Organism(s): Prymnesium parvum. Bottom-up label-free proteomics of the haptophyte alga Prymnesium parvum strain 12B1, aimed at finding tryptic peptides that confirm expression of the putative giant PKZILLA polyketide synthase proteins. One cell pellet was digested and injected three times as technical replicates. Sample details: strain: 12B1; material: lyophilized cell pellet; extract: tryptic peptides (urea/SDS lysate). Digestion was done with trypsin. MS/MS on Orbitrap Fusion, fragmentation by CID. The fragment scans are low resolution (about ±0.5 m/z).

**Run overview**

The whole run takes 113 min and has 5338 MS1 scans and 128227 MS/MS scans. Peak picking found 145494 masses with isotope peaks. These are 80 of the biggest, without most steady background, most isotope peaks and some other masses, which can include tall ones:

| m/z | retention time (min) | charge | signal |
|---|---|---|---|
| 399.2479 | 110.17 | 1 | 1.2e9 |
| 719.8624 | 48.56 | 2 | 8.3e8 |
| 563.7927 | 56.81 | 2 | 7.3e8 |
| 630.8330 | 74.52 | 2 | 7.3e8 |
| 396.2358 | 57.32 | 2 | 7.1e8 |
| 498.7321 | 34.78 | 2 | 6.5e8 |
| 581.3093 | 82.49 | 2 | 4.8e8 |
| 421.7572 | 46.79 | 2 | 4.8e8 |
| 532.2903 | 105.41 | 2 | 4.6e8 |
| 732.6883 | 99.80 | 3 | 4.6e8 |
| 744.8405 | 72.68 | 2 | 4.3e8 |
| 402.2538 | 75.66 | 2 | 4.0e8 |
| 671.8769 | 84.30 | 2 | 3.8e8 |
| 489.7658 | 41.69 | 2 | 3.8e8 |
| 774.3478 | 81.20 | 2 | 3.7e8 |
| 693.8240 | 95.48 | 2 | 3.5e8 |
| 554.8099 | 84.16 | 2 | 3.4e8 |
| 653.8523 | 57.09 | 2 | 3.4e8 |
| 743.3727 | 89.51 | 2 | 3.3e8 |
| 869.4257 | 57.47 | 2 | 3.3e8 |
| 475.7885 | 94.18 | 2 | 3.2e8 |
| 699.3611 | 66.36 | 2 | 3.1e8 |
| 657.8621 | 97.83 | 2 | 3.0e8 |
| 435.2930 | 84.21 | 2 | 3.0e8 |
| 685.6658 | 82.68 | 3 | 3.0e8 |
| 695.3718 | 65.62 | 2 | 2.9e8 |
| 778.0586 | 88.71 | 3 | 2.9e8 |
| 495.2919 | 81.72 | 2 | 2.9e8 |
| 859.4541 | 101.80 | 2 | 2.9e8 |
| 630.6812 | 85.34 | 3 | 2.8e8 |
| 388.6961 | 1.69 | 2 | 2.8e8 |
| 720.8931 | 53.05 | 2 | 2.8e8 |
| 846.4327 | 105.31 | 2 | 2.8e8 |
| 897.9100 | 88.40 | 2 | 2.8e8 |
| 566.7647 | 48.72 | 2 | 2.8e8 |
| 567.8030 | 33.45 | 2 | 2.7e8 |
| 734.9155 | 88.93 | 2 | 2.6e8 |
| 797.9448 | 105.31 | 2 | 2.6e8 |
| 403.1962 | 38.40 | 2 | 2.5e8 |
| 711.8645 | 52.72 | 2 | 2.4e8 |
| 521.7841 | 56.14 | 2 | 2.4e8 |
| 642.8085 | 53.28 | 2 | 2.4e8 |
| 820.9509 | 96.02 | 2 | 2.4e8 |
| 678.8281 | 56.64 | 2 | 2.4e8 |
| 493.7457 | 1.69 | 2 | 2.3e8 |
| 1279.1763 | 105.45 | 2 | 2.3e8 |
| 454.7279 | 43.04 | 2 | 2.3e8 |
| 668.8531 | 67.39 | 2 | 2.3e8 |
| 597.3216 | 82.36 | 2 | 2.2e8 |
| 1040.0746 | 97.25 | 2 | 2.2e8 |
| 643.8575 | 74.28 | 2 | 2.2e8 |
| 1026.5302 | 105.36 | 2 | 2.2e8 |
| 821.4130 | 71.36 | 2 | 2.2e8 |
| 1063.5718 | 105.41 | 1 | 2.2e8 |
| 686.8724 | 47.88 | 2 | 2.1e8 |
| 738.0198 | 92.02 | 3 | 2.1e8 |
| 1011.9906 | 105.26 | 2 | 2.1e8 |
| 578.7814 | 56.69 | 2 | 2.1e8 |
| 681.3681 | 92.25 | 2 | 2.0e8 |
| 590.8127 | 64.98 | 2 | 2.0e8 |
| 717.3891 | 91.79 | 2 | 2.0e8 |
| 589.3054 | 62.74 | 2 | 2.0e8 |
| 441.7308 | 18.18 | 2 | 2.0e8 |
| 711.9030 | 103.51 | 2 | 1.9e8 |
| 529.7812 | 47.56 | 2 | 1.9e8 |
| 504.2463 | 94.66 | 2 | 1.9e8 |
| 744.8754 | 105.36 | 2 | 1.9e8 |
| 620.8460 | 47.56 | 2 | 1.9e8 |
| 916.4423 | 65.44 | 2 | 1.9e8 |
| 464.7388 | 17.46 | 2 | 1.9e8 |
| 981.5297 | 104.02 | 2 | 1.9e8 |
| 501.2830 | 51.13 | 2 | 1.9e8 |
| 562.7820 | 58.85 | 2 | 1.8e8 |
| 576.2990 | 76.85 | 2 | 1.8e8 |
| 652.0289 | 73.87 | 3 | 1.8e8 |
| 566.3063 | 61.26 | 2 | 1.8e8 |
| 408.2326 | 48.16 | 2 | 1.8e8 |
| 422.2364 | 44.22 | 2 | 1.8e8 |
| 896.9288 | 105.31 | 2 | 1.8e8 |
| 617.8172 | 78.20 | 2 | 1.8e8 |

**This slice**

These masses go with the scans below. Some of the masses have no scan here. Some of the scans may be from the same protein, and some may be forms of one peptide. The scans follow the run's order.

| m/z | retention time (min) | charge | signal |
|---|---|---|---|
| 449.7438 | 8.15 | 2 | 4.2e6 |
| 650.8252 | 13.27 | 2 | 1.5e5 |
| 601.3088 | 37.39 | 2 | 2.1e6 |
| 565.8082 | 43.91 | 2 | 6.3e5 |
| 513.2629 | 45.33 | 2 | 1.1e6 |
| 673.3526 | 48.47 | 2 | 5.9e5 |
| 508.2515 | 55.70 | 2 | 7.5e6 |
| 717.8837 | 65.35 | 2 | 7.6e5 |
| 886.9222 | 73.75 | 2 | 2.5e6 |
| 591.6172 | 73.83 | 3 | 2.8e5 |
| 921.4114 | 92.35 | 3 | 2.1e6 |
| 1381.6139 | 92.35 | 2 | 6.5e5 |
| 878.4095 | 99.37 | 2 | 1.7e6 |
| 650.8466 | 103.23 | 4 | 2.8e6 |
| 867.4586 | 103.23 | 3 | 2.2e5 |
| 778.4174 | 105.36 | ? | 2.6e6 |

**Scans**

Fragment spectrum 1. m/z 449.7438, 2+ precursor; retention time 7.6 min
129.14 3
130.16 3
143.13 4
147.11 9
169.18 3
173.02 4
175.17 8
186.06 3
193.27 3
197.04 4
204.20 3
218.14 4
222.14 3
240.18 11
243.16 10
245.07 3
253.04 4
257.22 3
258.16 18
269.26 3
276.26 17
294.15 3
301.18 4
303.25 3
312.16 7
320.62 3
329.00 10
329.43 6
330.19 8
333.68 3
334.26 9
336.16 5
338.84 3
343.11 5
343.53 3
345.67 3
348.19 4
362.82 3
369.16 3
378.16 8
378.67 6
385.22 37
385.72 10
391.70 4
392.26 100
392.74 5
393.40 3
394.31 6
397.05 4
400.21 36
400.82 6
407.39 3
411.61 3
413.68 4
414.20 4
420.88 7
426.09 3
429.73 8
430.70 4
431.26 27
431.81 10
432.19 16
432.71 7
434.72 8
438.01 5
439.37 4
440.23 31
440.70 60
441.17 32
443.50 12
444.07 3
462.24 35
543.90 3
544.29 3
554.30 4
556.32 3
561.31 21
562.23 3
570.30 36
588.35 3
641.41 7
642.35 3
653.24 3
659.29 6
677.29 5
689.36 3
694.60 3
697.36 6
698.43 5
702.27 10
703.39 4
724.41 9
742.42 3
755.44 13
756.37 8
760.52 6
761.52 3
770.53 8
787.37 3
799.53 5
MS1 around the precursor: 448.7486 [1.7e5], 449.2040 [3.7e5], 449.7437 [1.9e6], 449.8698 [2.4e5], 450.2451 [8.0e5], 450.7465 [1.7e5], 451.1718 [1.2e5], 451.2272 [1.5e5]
Peak annotations:
ion	m/z
prec-H2O(2+)	440.70
y8(2+)	385.22
y5	570.30
b5	400.21
b3	258.16
b3-H2O	240.18
b8	724.41
y1	175.17
y6	641.41
y6 iso1	642.35
Sequences that fit:
1. EAGAAAPRR | 0.95
Protein: 1-phosphatidylinositol 4-kinase (AB1Y20_011834, A0AB34IHM6)

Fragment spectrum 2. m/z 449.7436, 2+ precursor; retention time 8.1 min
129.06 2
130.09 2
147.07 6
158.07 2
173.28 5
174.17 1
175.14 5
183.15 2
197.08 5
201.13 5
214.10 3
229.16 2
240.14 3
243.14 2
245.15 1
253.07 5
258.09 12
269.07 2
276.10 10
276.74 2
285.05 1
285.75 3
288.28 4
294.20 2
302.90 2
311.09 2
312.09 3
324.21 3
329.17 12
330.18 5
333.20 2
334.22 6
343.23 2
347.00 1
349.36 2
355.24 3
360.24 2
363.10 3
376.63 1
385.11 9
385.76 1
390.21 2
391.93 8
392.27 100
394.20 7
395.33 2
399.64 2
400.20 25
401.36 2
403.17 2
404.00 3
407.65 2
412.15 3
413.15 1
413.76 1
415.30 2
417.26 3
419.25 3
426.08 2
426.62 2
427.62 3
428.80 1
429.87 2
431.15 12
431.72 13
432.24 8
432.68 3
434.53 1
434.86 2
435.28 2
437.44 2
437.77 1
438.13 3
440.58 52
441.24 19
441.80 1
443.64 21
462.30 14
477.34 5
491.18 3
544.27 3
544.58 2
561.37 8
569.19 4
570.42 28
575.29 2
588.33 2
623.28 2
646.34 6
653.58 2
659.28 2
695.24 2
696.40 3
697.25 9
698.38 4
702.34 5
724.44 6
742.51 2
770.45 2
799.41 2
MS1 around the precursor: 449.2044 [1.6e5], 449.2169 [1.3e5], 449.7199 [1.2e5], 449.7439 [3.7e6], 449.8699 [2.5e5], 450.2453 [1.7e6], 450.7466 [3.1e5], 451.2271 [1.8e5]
Same precursor as scan 1. Shared peaks include that scan's b3, b5, b8, y1, y5 and y8(2+).
Peak annotations:
ion	m/z
prec-H2O(2+)	440.58
y5	570.42
b5	400.20
b4	329.17
b3	258.09
y8(2+)	385.11
b8	724.44
b2	201.13
y1	175.14
a8	696.40
b3-H2O	240.14
b5 iso1	401.36
b4-H2O	311.09
Sequences that fit:
1. EAGAAAPRR | 0.95
Protein: 1-phosphatidylinositol 4-kinase (AB1Y20_011834, A0AB34IHM6)

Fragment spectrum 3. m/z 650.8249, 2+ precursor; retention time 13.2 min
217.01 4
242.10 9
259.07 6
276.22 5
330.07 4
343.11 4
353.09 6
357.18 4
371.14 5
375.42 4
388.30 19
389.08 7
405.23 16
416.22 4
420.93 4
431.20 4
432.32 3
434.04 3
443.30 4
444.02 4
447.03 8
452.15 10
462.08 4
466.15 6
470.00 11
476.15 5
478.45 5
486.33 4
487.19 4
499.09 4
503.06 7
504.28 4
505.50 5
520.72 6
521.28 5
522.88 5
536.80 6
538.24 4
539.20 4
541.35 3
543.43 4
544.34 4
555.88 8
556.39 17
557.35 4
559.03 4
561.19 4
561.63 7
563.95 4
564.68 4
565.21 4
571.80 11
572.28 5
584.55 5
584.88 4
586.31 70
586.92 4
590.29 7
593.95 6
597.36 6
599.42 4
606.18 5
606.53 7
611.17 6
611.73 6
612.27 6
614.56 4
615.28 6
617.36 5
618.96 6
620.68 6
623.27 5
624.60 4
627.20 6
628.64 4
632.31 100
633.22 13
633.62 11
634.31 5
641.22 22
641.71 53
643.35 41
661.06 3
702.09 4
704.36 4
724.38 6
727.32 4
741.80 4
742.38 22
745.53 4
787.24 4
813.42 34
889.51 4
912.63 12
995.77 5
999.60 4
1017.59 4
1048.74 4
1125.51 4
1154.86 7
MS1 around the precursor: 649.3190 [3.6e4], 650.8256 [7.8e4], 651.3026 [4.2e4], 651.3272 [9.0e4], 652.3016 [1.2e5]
Peak annotations:
ion	m/z
prec-H2O(2+)	641.71
y6	643.35
y8	813.42
y7	742.38
y5	556.39
y9	912.63
b5-H2O	470.00
y11(2+)	571.80
b3-H2O	242.10
y7-H2O	724.38
b4-H2O	371.14
y5 iso1	557.35
b8-H2O	727.32
b11	1017.59
b8	745.53
y5-H2O	538.24
b10	889.51
b6-H2O	541.35
Sequences that fit:
1. SATEVAVSGSQHK | 0.99
Protein: KANL3/Tex30 alpha/beta hydrolase-like domain-containing protein (AB1Y20_005142, A0AB34J3E6)

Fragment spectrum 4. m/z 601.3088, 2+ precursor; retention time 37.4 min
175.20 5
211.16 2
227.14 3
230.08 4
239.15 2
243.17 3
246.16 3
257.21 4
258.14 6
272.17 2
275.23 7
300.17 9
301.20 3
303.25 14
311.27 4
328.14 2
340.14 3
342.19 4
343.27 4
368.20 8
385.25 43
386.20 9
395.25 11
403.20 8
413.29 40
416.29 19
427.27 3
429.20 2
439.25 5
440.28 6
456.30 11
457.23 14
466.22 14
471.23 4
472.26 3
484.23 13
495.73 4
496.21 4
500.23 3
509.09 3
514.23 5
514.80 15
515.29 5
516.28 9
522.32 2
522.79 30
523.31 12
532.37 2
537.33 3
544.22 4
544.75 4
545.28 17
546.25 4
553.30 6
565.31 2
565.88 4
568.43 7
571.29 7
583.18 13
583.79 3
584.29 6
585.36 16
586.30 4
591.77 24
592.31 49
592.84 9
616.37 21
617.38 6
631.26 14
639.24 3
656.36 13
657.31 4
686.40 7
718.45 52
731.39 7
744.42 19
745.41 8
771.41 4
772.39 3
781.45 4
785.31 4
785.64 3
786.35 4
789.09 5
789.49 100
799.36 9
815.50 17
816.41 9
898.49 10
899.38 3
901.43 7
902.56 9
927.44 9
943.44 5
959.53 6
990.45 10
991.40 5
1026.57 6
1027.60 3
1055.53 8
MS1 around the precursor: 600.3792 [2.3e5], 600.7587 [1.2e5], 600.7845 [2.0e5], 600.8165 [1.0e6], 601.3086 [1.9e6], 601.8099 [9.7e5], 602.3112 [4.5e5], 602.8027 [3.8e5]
Peak annotations: no assignments
Sequences that fit: unassigned

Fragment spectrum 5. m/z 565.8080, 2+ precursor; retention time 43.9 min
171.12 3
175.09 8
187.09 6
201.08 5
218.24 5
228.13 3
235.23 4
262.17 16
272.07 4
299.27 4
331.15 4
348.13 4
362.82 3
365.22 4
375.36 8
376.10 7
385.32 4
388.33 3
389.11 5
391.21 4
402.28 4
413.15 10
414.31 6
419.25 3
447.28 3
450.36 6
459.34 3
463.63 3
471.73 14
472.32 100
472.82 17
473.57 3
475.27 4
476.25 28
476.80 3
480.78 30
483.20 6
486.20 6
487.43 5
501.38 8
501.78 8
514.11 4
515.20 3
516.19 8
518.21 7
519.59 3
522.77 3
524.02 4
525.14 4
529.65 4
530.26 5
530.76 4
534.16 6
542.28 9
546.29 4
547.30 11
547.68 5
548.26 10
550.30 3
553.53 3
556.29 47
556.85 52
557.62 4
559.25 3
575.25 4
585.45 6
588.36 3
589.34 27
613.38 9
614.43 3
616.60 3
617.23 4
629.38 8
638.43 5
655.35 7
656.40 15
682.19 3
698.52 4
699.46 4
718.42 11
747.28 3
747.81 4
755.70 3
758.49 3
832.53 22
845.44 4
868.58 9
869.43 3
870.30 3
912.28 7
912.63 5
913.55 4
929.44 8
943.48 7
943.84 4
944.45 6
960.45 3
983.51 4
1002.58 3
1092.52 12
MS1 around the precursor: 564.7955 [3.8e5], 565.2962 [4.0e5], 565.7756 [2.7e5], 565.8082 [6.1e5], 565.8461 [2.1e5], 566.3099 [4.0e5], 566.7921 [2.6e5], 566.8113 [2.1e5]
Peak annotations:
ion	m/z
prec-H2O(2+)	556.85
y8(2+)	480.78
y4	476.25
y5	589.34
y7	832.53
y2	262.17
y8-H2O(2+)	471.73
y6	718.42
b4	413.15
b5	542.28
y9(2+)	516.19
y1	175.09
y3	375.36
b6	655.35
y8-NH3	943.48
b2	171.12
y8	960.45
Sequences that fit:
1. VAQNEITLSR | 0.99
Protein: CS domain-containing protein (AB1Y20_021756, A0AB34JN35)

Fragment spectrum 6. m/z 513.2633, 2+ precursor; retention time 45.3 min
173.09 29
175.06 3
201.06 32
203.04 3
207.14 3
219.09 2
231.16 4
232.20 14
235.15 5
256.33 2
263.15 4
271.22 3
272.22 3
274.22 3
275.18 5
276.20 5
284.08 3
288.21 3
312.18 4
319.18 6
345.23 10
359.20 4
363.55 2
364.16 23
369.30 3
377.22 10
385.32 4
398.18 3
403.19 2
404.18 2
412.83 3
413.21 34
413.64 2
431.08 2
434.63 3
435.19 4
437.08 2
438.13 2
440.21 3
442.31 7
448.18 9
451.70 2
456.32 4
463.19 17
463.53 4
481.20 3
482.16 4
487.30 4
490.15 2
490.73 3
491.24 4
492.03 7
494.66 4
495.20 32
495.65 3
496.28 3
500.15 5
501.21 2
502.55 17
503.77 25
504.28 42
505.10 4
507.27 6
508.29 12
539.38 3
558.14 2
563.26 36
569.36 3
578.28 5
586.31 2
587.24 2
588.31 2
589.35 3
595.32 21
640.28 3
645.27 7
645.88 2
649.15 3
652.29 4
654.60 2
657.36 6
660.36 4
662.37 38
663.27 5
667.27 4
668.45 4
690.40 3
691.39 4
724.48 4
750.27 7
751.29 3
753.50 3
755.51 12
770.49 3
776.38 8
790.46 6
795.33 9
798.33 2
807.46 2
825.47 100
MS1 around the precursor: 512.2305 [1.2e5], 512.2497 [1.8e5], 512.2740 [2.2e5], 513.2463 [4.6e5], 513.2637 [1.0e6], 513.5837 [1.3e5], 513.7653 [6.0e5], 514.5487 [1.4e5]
Peak annotations:
ion	m/z
y7	825.47
prec-H2O(2+)	504.28
y6	662.37
y5	563.26
y7(2+)	413.21
b2	201.06
a2	173.09
b3	364.16
b4	463.19
y3	377.22
y4	448.18
b7	750.27
y6-NH3	645.27
y6 iso1	663.27
b5	578.28
y2	276.20
y3-H2O	359.20
y1	175.06
b7 iso1	751.29
Sequences that fit:
1. SLYVDATTR | 0.99
Protein: UDP-galactose transporter (AB1Y20_014258, A0AB34IFT2)

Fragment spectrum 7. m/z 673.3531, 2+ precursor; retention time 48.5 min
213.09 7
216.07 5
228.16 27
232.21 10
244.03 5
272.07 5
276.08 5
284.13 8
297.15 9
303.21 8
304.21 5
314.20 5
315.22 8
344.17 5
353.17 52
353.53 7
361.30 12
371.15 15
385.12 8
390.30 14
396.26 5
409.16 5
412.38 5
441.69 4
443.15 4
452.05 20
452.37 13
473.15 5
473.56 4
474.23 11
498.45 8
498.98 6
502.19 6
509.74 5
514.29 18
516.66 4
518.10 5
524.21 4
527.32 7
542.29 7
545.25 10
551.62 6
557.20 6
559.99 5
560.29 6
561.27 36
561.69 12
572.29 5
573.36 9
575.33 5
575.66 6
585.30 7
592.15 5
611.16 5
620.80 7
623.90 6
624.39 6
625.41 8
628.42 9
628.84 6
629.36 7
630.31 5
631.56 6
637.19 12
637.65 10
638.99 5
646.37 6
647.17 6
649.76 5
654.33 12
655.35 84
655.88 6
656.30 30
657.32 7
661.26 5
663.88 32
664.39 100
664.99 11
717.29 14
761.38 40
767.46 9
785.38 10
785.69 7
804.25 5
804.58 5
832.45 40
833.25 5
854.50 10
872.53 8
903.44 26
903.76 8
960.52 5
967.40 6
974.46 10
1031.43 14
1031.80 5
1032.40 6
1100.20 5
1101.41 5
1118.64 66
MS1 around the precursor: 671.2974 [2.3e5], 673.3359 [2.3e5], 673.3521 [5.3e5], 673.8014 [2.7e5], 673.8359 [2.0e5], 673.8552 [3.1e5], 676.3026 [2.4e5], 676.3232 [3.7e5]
Peak annotations:
ion	m/z
prec-H2O(2+)	664.39
y11	1118.64
y8	832.45
y7	761.38
y5	561.27
b2	228.16
y9	903.44
b5	514.29
y10	1031.43
y9(2+)	452.37
y3	361.30
b7-H2O	654.33
y4	474.23
b9-H2O	854.50
y2	232.21
b8	785.38
b3-H2O	297.15
b8-H2O	767.46
b3	315.22
b9	872.53
b6	585.30
y3-NH3	344.17
y8 iso1	833.25
b4	443.15
Sequences that fit:
1. VQSQAASLSIEGR | 0.99
Protein: TFIIS N-terminal domain-containing protein (AB1Y20_012407, A0AB34IIL3)

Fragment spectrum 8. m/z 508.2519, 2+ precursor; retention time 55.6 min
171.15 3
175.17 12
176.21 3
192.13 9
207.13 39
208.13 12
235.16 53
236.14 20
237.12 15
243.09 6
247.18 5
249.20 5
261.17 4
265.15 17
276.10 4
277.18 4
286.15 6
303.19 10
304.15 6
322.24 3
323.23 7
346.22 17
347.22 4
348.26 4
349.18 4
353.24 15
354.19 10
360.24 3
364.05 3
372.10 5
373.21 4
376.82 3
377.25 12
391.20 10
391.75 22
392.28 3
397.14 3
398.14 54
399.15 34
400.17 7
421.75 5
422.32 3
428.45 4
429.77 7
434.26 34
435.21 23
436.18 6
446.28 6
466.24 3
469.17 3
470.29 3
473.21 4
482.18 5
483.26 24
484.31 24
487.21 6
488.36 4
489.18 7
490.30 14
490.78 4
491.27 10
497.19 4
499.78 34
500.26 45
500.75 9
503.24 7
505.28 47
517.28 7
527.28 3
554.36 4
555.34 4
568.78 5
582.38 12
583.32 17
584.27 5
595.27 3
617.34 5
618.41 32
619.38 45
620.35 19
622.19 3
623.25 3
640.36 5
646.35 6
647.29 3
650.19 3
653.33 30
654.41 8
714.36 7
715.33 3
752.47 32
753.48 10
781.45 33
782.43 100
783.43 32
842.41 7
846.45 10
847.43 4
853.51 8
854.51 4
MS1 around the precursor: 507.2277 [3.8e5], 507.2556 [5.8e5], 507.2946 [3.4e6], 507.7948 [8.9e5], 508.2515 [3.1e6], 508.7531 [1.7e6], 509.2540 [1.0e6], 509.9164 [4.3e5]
Peak annotations:
ion	m/z
b3	398.14
b2	235.16
y4	505.28
a2	207.13
y3	434.26
y6	781.45
y5	618.41
a4	483.26
b5	582.38
y1	175.17
y2	303.19
y6(2+)	391.20
y2-NH3	286.15
Sequences that fit:
1. YAYIAMQR | 0.99
Protein: Nodulation protein E (AB1Y20_014637, A0AB34IBD7)

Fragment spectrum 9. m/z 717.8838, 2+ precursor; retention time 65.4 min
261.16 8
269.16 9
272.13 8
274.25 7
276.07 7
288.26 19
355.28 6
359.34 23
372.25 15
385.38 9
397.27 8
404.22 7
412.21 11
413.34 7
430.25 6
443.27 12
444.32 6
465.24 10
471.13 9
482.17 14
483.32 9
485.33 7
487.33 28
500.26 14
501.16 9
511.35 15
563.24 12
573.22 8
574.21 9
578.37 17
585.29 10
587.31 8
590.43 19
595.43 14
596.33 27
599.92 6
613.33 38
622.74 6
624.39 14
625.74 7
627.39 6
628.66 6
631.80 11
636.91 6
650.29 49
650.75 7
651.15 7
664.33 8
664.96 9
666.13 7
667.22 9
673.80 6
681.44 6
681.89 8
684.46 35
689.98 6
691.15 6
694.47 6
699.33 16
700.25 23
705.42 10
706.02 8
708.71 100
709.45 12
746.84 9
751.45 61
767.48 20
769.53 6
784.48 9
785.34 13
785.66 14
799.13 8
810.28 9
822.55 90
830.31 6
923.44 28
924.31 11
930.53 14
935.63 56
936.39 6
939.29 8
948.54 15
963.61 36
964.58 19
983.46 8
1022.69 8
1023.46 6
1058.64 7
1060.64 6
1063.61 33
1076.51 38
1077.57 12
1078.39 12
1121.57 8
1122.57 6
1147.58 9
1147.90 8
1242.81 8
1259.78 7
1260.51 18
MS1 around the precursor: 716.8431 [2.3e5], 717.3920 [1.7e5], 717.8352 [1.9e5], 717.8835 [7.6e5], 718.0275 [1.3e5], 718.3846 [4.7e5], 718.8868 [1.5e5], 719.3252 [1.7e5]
Peak annotations:
ion	m/z
prec-H2O(2+)	708.71
y7	822.55
y6	751.45
y8	935.63
y5	650.29
b10	1076.51
b6	613.33
b7	684.46
y9	1063.61
y4	487.33
b6-NH3 or y10(2+)	596.33
y3	359.34
b8-H2O	767.48
y2	288.26
b4	372.25
b9	948.54
b6-H2O	595.43
b5	500.26
b9-H2O	930.53
b8	785.34
b10 iso1	1077.57
b11	1147.58
b12-H2O	1242.81
b10-H2O	1058.64
b4-NH3	355.28
Sequences that fit:
1. ATAQQLATYQALR | 0.99
Protein: CS domain-containing protein (AB1Y20_021756, A0AB34JN35)

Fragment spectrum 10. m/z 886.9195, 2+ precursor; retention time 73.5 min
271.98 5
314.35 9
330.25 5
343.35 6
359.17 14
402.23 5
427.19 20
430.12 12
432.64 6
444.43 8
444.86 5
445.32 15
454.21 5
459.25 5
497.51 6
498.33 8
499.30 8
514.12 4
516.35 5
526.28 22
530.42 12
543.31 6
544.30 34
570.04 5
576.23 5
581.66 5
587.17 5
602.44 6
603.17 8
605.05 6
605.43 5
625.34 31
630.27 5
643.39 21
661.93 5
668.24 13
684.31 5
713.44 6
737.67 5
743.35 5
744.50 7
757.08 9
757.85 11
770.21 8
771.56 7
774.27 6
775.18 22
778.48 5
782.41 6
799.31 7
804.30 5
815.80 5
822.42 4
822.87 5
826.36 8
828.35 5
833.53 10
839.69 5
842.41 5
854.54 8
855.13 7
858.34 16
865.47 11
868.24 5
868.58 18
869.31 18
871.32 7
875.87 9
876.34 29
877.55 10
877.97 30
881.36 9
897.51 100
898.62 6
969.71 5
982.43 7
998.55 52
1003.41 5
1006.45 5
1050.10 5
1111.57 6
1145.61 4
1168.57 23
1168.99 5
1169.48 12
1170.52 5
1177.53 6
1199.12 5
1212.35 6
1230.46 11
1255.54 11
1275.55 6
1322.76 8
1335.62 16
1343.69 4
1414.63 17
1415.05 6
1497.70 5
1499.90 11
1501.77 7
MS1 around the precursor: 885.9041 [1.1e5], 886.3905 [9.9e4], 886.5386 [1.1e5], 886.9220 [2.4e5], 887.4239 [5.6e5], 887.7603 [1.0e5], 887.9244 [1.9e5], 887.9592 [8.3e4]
Peak annotations:
ion	m/z
y8	897.51
y9	998.55
prec-H2O(2+)	877.97
b8	876.34
y11	1168.57
b7	775.18
y5-NH3	526.28
b13	1414.63
b8-H2O	858.34
y3	359.17
y4	430.12
b11	1230.46
y14	1499.90
y12	1255.54
b14	1501.77
y5	543.31
y8 iso1	898.62
y7-H2O	782.41
y10	1111.57
b5-H2O	587.17
b12	1343.69
Sequences that fit:
1. C[Carbamidomethyl]IEDSGLTPEQIASPR | 0.99
Protein: Nodulation protein E (AB1Y20_014637, A0AB34IBD7)

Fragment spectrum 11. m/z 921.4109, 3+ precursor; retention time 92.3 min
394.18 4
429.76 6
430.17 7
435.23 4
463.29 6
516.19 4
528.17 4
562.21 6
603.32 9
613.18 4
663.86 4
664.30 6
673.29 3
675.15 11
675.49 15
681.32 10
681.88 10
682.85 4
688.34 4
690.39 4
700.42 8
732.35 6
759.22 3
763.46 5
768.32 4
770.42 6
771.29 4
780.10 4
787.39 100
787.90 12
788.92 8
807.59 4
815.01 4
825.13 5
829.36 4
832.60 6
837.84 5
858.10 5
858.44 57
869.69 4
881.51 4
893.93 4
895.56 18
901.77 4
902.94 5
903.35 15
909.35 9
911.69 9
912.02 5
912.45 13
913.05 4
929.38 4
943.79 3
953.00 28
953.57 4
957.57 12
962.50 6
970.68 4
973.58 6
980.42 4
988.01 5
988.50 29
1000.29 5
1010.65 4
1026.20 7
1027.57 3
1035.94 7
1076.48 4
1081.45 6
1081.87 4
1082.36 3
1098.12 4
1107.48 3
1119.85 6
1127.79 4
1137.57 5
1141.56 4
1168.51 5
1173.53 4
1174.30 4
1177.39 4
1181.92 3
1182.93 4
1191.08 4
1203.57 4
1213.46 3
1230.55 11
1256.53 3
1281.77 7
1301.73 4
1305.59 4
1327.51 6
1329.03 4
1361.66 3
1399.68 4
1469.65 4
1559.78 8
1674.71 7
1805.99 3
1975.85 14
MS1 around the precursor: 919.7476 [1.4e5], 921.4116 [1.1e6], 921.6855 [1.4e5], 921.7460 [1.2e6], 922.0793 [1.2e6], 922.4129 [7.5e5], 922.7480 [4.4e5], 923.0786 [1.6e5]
Peak annotations:
ion	m/z
y8	787.39
y9	858.44
b19(2+)	988.50
b18(2+)	953.00
b8	895.56
b17(2+)	903.35
b6	675.49
b19	1975.85
y10	957.57
b25(2+)	1230.55
y6	603.32
b15	1559.78
b16	1674.71
b7	732.35
b4	463.29
b11	1137.57
y7	690.39
y12	1203.57
b17	1805.99
y7-NH3	673.29
Sequences that fit:
1. IYGELVGYGANSDGYDMVAPSGEGGQR | 0.90
Protein: Nodulation protein E (AB1Y20_014637, A0AB34IBD7)

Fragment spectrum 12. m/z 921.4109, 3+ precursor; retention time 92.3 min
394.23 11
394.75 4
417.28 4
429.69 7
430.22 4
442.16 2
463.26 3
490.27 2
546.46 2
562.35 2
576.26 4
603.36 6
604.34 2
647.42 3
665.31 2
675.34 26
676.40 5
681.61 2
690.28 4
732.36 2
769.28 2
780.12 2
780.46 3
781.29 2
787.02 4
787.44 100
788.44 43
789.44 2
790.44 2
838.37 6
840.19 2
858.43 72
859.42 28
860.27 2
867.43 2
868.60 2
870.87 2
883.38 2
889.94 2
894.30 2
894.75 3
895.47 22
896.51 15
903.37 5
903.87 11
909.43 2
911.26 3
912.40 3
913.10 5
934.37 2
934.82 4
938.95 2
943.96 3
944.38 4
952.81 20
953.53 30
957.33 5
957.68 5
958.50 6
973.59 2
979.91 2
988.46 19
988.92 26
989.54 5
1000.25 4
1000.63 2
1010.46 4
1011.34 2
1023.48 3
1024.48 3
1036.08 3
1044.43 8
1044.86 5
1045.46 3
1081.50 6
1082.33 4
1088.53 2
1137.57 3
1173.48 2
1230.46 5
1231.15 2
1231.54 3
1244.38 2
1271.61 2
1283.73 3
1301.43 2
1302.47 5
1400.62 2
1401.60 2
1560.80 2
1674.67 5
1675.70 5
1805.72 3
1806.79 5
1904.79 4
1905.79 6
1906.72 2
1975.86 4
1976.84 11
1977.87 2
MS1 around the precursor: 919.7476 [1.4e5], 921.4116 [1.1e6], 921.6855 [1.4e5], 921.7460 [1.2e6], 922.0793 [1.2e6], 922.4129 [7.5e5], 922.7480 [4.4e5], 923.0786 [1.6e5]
The same precursor as scan 11 and at about the same time. The peaks in common include scan 11's b16, b17, b18(2+), b19, b19(2+), y6, y8 and y9.
Peak annotations:
ion	m/z
y8	787.44
y9	858.43
y8 iso1	788.44
y9 iso1	859.42
b19(2+)	988.92
b6	675.34
b8	895.47
b18(2+)	952.81
b8 iso1	896.51
y8(2+)	394.23
b17(2+)	903.87
y21(2+)	1044.43
y9(2+)	429.69
y6	603.36
b18 iso1	1905.79
b16	1674.67
b6 iso1	676.40
b16 iso1	1675.70
y4	417.28
b18	1904.79
b19	1975.86
b5	576.26
b11	1137.57
b10	1023.48
b17	1805.72
b18-H2O(2+)	943.96
b4	463.26
a6	647.42
b10 iso1	1024.48
b15(2+)	780.46
b7	732.36
y6 iso1	604.34
y11	1088.53
Sequences that fit:
1. IYGELVGYGANSDGYDMVAPSGEGGQR | 0.99
Protein: Nodulation protein E (AB1Y20_014637, A0AB34IBD7)

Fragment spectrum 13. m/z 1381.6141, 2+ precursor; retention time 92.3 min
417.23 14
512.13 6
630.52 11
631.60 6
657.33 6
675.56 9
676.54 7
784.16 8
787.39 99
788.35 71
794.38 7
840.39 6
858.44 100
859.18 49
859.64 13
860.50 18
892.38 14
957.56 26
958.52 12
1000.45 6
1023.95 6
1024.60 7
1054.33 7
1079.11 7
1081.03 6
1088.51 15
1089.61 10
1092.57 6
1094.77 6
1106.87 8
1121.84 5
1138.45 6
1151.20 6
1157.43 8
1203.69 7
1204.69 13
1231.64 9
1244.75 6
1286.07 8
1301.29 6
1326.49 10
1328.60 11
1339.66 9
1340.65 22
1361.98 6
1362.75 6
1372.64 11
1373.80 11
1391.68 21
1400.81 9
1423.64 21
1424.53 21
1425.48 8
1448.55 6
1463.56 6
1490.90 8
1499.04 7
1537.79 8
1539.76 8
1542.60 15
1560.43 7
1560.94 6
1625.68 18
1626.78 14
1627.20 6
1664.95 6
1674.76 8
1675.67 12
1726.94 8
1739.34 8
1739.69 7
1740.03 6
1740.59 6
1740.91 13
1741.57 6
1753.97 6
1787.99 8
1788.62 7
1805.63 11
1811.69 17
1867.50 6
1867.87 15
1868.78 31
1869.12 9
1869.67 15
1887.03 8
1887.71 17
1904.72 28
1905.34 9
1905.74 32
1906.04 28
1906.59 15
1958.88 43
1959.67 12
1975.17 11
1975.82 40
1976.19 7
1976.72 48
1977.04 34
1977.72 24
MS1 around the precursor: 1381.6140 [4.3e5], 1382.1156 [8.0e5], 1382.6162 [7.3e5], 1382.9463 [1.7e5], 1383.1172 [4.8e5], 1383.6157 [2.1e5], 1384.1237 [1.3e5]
The same neutral mass as scan 11, at another charge and at about the same time. Recurring here: scan 11's b16, b17, b19, y8, y9, y10 and y12.
Peak annotations:
ion	m/z
y9	858.44
y8	787.39
b19-NH3	1958.88
b19	1975.82
b18	1904.72
y10	957.56
y14	1423.64
y14 iso1	1424.53
y16	1625.68
b15-NH3	1542.60
y19	1867.87
y11	1088.51
y4	417.23
y16 iso1	1626.78
y10 iso1	958.52
b17	1805.63
prec-H2O(2+)	1372.64
y11 iso1	1089.61
b13	1339.66
b16	1674.76
y12	1203.69
y17	1739.69
y9-H2O	840.39
b6-H2O	657.33
Sequences that fit:
1. IYGELVGYGANSDGYDMVAPSGEGGQR | 0.90
Protein: Nodulation protein E (AB1Y20_014637, A0AB34IBD7)

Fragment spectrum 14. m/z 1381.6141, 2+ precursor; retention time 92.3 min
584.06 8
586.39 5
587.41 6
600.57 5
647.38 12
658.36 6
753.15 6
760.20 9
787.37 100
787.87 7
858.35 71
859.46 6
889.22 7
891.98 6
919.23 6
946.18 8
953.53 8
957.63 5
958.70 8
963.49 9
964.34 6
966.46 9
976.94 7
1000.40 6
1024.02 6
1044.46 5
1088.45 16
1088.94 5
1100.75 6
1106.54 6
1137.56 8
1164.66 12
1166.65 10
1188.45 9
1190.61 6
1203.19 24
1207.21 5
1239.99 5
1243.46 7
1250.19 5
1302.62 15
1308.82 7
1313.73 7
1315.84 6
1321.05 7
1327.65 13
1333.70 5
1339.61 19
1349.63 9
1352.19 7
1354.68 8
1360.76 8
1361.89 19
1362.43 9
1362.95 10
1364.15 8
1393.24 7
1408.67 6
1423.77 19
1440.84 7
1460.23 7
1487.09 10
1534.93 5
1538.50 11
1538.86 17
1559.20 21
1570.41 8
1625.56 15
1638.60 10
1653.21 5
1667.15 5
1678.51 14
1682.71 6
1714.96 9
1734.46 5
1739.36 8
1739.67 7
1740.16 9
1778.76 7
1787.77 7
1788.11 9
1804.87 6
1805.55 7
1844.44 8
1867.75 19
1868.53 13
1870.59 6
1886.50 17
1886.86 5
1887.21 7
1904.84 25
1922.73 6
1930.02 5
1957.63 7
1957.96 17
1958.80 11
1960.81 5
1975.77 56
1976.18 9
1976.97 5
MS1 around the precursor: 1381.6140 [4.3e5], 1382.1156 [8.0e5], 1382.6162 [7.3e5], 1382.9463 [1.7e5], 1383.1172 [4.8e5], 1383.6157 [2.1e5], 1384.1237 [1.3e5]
Same precursor as scan 13 and at about the same time. Recurring here: that scan's b19, y8, y9, y11, y14, y16, y17 and y19.
Peak annotations:
ion	m/z
y8	787.37
y9	858.35
b19	1975.77
b18	1904.84
y14	1423.77
y19	1867.75
b13	1339.61
y15	1538.86
b19-H2O	1957.96
y11	1088.45
y16	1625.56
a6	647.38
y13-NH3	1349.63
b11	1137.56
y17	1739.67
b17	1805.55
b17-H2O	1787.77
y25(2+)	1243.46
y9 iso1	859.46
b18-H2O	1886.86
y21(2+)	1044.46
Sequences that fit:
1. IYGELVGYGANSDGYDMVAPSGEGGQR | 0.90
Protein: Nodulation protein E (AB1Y20_014637, A0AB34IBD7)

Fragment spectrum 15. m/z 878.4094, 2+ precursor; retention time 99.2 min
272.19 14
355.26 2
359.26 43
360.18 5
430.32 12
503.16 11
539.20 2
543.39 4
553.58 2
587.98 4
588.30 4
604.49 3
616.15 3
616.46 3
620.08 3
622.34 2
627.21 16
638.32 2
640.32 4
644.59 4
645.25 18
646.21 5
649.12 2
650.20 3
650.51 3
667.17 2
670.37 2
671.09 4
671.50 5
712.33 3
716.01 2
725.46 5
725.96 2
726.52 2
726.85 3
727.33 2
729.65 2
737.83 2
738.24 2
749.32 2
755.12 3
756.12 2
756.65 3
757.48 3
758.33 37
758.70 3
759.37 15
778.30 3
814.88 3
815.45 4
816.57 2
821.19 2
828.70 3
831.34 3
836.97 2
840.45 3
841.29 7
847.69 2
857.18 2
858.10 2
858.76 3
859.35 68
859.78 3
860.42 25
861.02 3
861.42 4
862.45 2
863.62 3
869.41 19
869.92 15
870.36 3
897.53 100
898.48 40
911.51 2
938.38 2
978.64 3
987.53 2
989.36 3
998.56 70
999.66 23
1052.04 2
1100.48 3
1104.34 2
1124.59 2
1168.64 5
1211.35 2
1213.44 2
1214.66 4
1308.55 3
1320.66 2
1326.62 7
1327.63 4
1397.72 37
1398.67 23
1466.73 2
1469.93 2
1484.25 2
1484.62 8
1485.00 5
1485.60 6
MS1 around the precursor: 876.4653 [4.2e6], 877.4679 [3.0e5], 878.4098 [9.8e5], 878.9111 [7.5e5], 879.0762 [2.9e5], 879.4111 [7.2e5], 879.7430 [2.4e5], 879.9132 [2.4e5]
Compared with scan 10, the neutral mass is about 17.02 Da lighter. Recurring here: scan 10's y3, y4, y5, y8, y9 and y11. Shifted by that mass: that scan's b7 to 758.33, b8 to 859.35, b11 to 1213.44, b12 to 1326.62, b13 to 1397.72.
Peak annotations:
ion	m/z
y8	897.53
y9	998.56
b8	859.35
y3	359.26
y8 iso1	898.48
b13	1397.72
b7	758.33
y9 iso1	999.66
b13 iso1	1398.67
prec-H2O(2+)	869.41
b6	645.25
b6-H2O	627.21
y2	272.19
y4	430.32
b14	1484.62
b12	1326.62
b8-H2O	841.29
y6	671.50
b6 iso1	646.21
y11	1168.64
y3 iso1	360.18
y5	543.39
b12 iso1	1327.63
b5	588.30
b12-H2O	1308.55
b14-H2O	1466.73
b11	1213.44
b9-H2O	938.38
Sequences that fit:
1. C[Pyro-carbamidomethyl]IEDSGLTPEQIASPR | 0.70
Protein: Nodulation protein E (AB1Y20_014637, A0AB34IBD7), if the peptide is right

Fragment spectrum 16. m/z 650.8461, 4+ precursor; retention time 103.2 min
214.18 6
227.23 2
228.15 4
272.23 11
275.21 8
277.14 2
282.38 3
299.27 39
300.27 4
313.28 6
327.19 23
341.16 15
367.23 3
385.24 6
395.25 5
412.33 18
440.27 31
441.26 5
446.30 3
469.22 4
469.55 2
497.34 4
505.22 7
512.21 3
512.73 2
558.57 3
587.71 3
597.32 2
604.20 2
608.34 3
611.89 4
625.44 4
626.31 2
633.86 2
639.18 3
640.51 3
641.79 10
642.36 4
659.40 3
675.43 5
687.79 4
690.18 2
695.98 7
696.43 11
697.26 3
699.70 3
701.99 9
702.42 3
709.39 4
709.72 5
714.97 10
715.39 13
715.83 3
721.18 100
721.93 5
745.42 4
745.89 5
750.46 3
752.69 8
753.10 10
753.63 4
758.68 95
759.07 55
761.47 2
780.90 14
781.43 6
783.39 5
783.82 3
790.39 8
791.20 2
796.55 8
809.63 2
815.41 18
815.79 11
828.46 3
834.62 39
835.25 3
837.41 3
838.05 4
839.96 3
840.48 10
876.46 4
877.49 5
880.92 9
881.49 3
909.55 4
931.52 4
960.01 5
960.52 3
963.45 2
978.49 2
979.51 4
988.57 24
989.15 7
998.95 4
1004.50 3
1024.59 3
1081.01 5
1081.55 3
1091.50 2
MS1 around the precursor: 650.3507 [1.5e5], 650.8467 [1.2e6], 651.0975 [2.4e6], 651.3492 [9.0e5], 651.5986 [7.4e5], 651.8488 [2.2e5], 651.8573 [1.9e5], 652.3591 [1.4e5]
Peak annotations:
ion	m/z
y21(3+)	721.18
y22(3+)	758.68
a4	299.27
y25(3+)	834.62
b5	440.27
y19(2+)	988.57
b4	327.19
a5	412.33
y24(3+)	815.41
y14(2+)	780.90
b10	840.48
y16(2+)	880.92
y20(3+)	701.99
y7	790.39
y2	275.21
y4	505.22
b3	214.18
b5 iso1	441.26
y6	675.43
b7	625.44
b6	497.34
y9	1004.50
b7 iso1	626.31
y7 iso1	791.20
Sequences that fit:
1. VGGILGQGGTSIADIKETLDAVDDKK | 0.99
Protein: Nodulation protein E (AB1Y20_014637, A0AB34IBD7)

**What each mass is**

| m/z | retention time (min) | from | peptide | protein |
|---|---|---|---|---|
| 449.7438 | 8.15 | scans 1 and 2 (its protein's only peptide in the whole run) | EAGAAAPRR | 1-phosphatidylinositol 4-kinase (A0AB34IHM6) (rests on one peptide) |
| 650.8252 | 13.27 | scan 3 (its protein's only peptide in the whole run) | SATEVAVSGSQHK | KANL3/Tex30 alpha/beta hydrolase-like domain-containing protein (A0AB34J3E6) (rests on one peptide) |
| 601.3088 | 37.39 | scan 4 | unknown | - |
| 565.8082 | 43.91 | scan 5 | VAQNEITLSR | CS domain-containing protein (A0AB34JN35) |
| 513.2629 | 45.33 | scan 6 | SLYVDATTR | UDP-galactose transporter (A0AB34IFT2) |
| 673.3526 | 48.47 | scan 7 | VQSQAASLSIEGR | TFIIS N-terminal domain-containing protein (A0AB34IIL3) |
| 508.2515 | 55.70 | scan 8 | YAYIAMQR | Nodulation protein E (A0AB34IBD7) |
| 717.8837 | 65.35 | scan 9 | ATAQQLATYQALR | CS domain-containing protein (A0AB34JN35) |
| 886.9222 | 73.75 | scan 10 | C[Carbamidomethyl]IEDSGLTPEQIASPR | Nodulation protein E (A0AB34IBD7) |
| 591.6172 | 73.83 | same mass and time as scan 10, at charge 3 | C[Carbamidomethyl]IEDSGLTPEQIASPR | Nodulation protein E (A0AB34IBD7) |
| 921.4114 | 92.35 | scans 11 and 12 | IYGELVGYGANSDGYDMVAPSGEGGQR | Nodulation protein E (A0AB34IBD7) |
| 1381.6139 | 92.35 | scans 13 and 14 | IYGELVGYGANSDGYDMVAPSGEGGQR | Nodulation protein E (A0AB34IBD7) |
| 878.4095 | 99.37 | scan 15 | C[Pyro-carbamidomethyl]IEDSGLTPEQIASPR (uncertain) | Nodulation protein E (A0AB34IBD7), if the peptide is right |
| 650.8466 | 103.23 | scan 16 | VGGILGQGGTSIADIKETLDAVDDKK | Nodulation protein E (A0AB34IBD7) |
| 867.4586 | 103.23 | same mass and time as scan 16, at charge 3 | VGGILGQGGTSIADIKETLDAVDDKK | Nodulation protein E (A0AB34IBD7) |
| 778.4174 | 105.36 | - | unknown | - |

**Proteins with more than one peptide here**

- Scans 5 and 9: 2 peptides of CS domain-containing protein (AB1Y20_021756, A0AB34JN35). These scans cover residues 185-197 and 280-289 of its 354 residues.
- Scans 8, 10, 11, 12, 13, 14 and 16: 4 peptides of Nodulation protein E (AB1Y20_014637, A0AB34IBD7). These scans cover residues 115-164 and 305-331 of its 465 residues. Scan 15 may belong here too.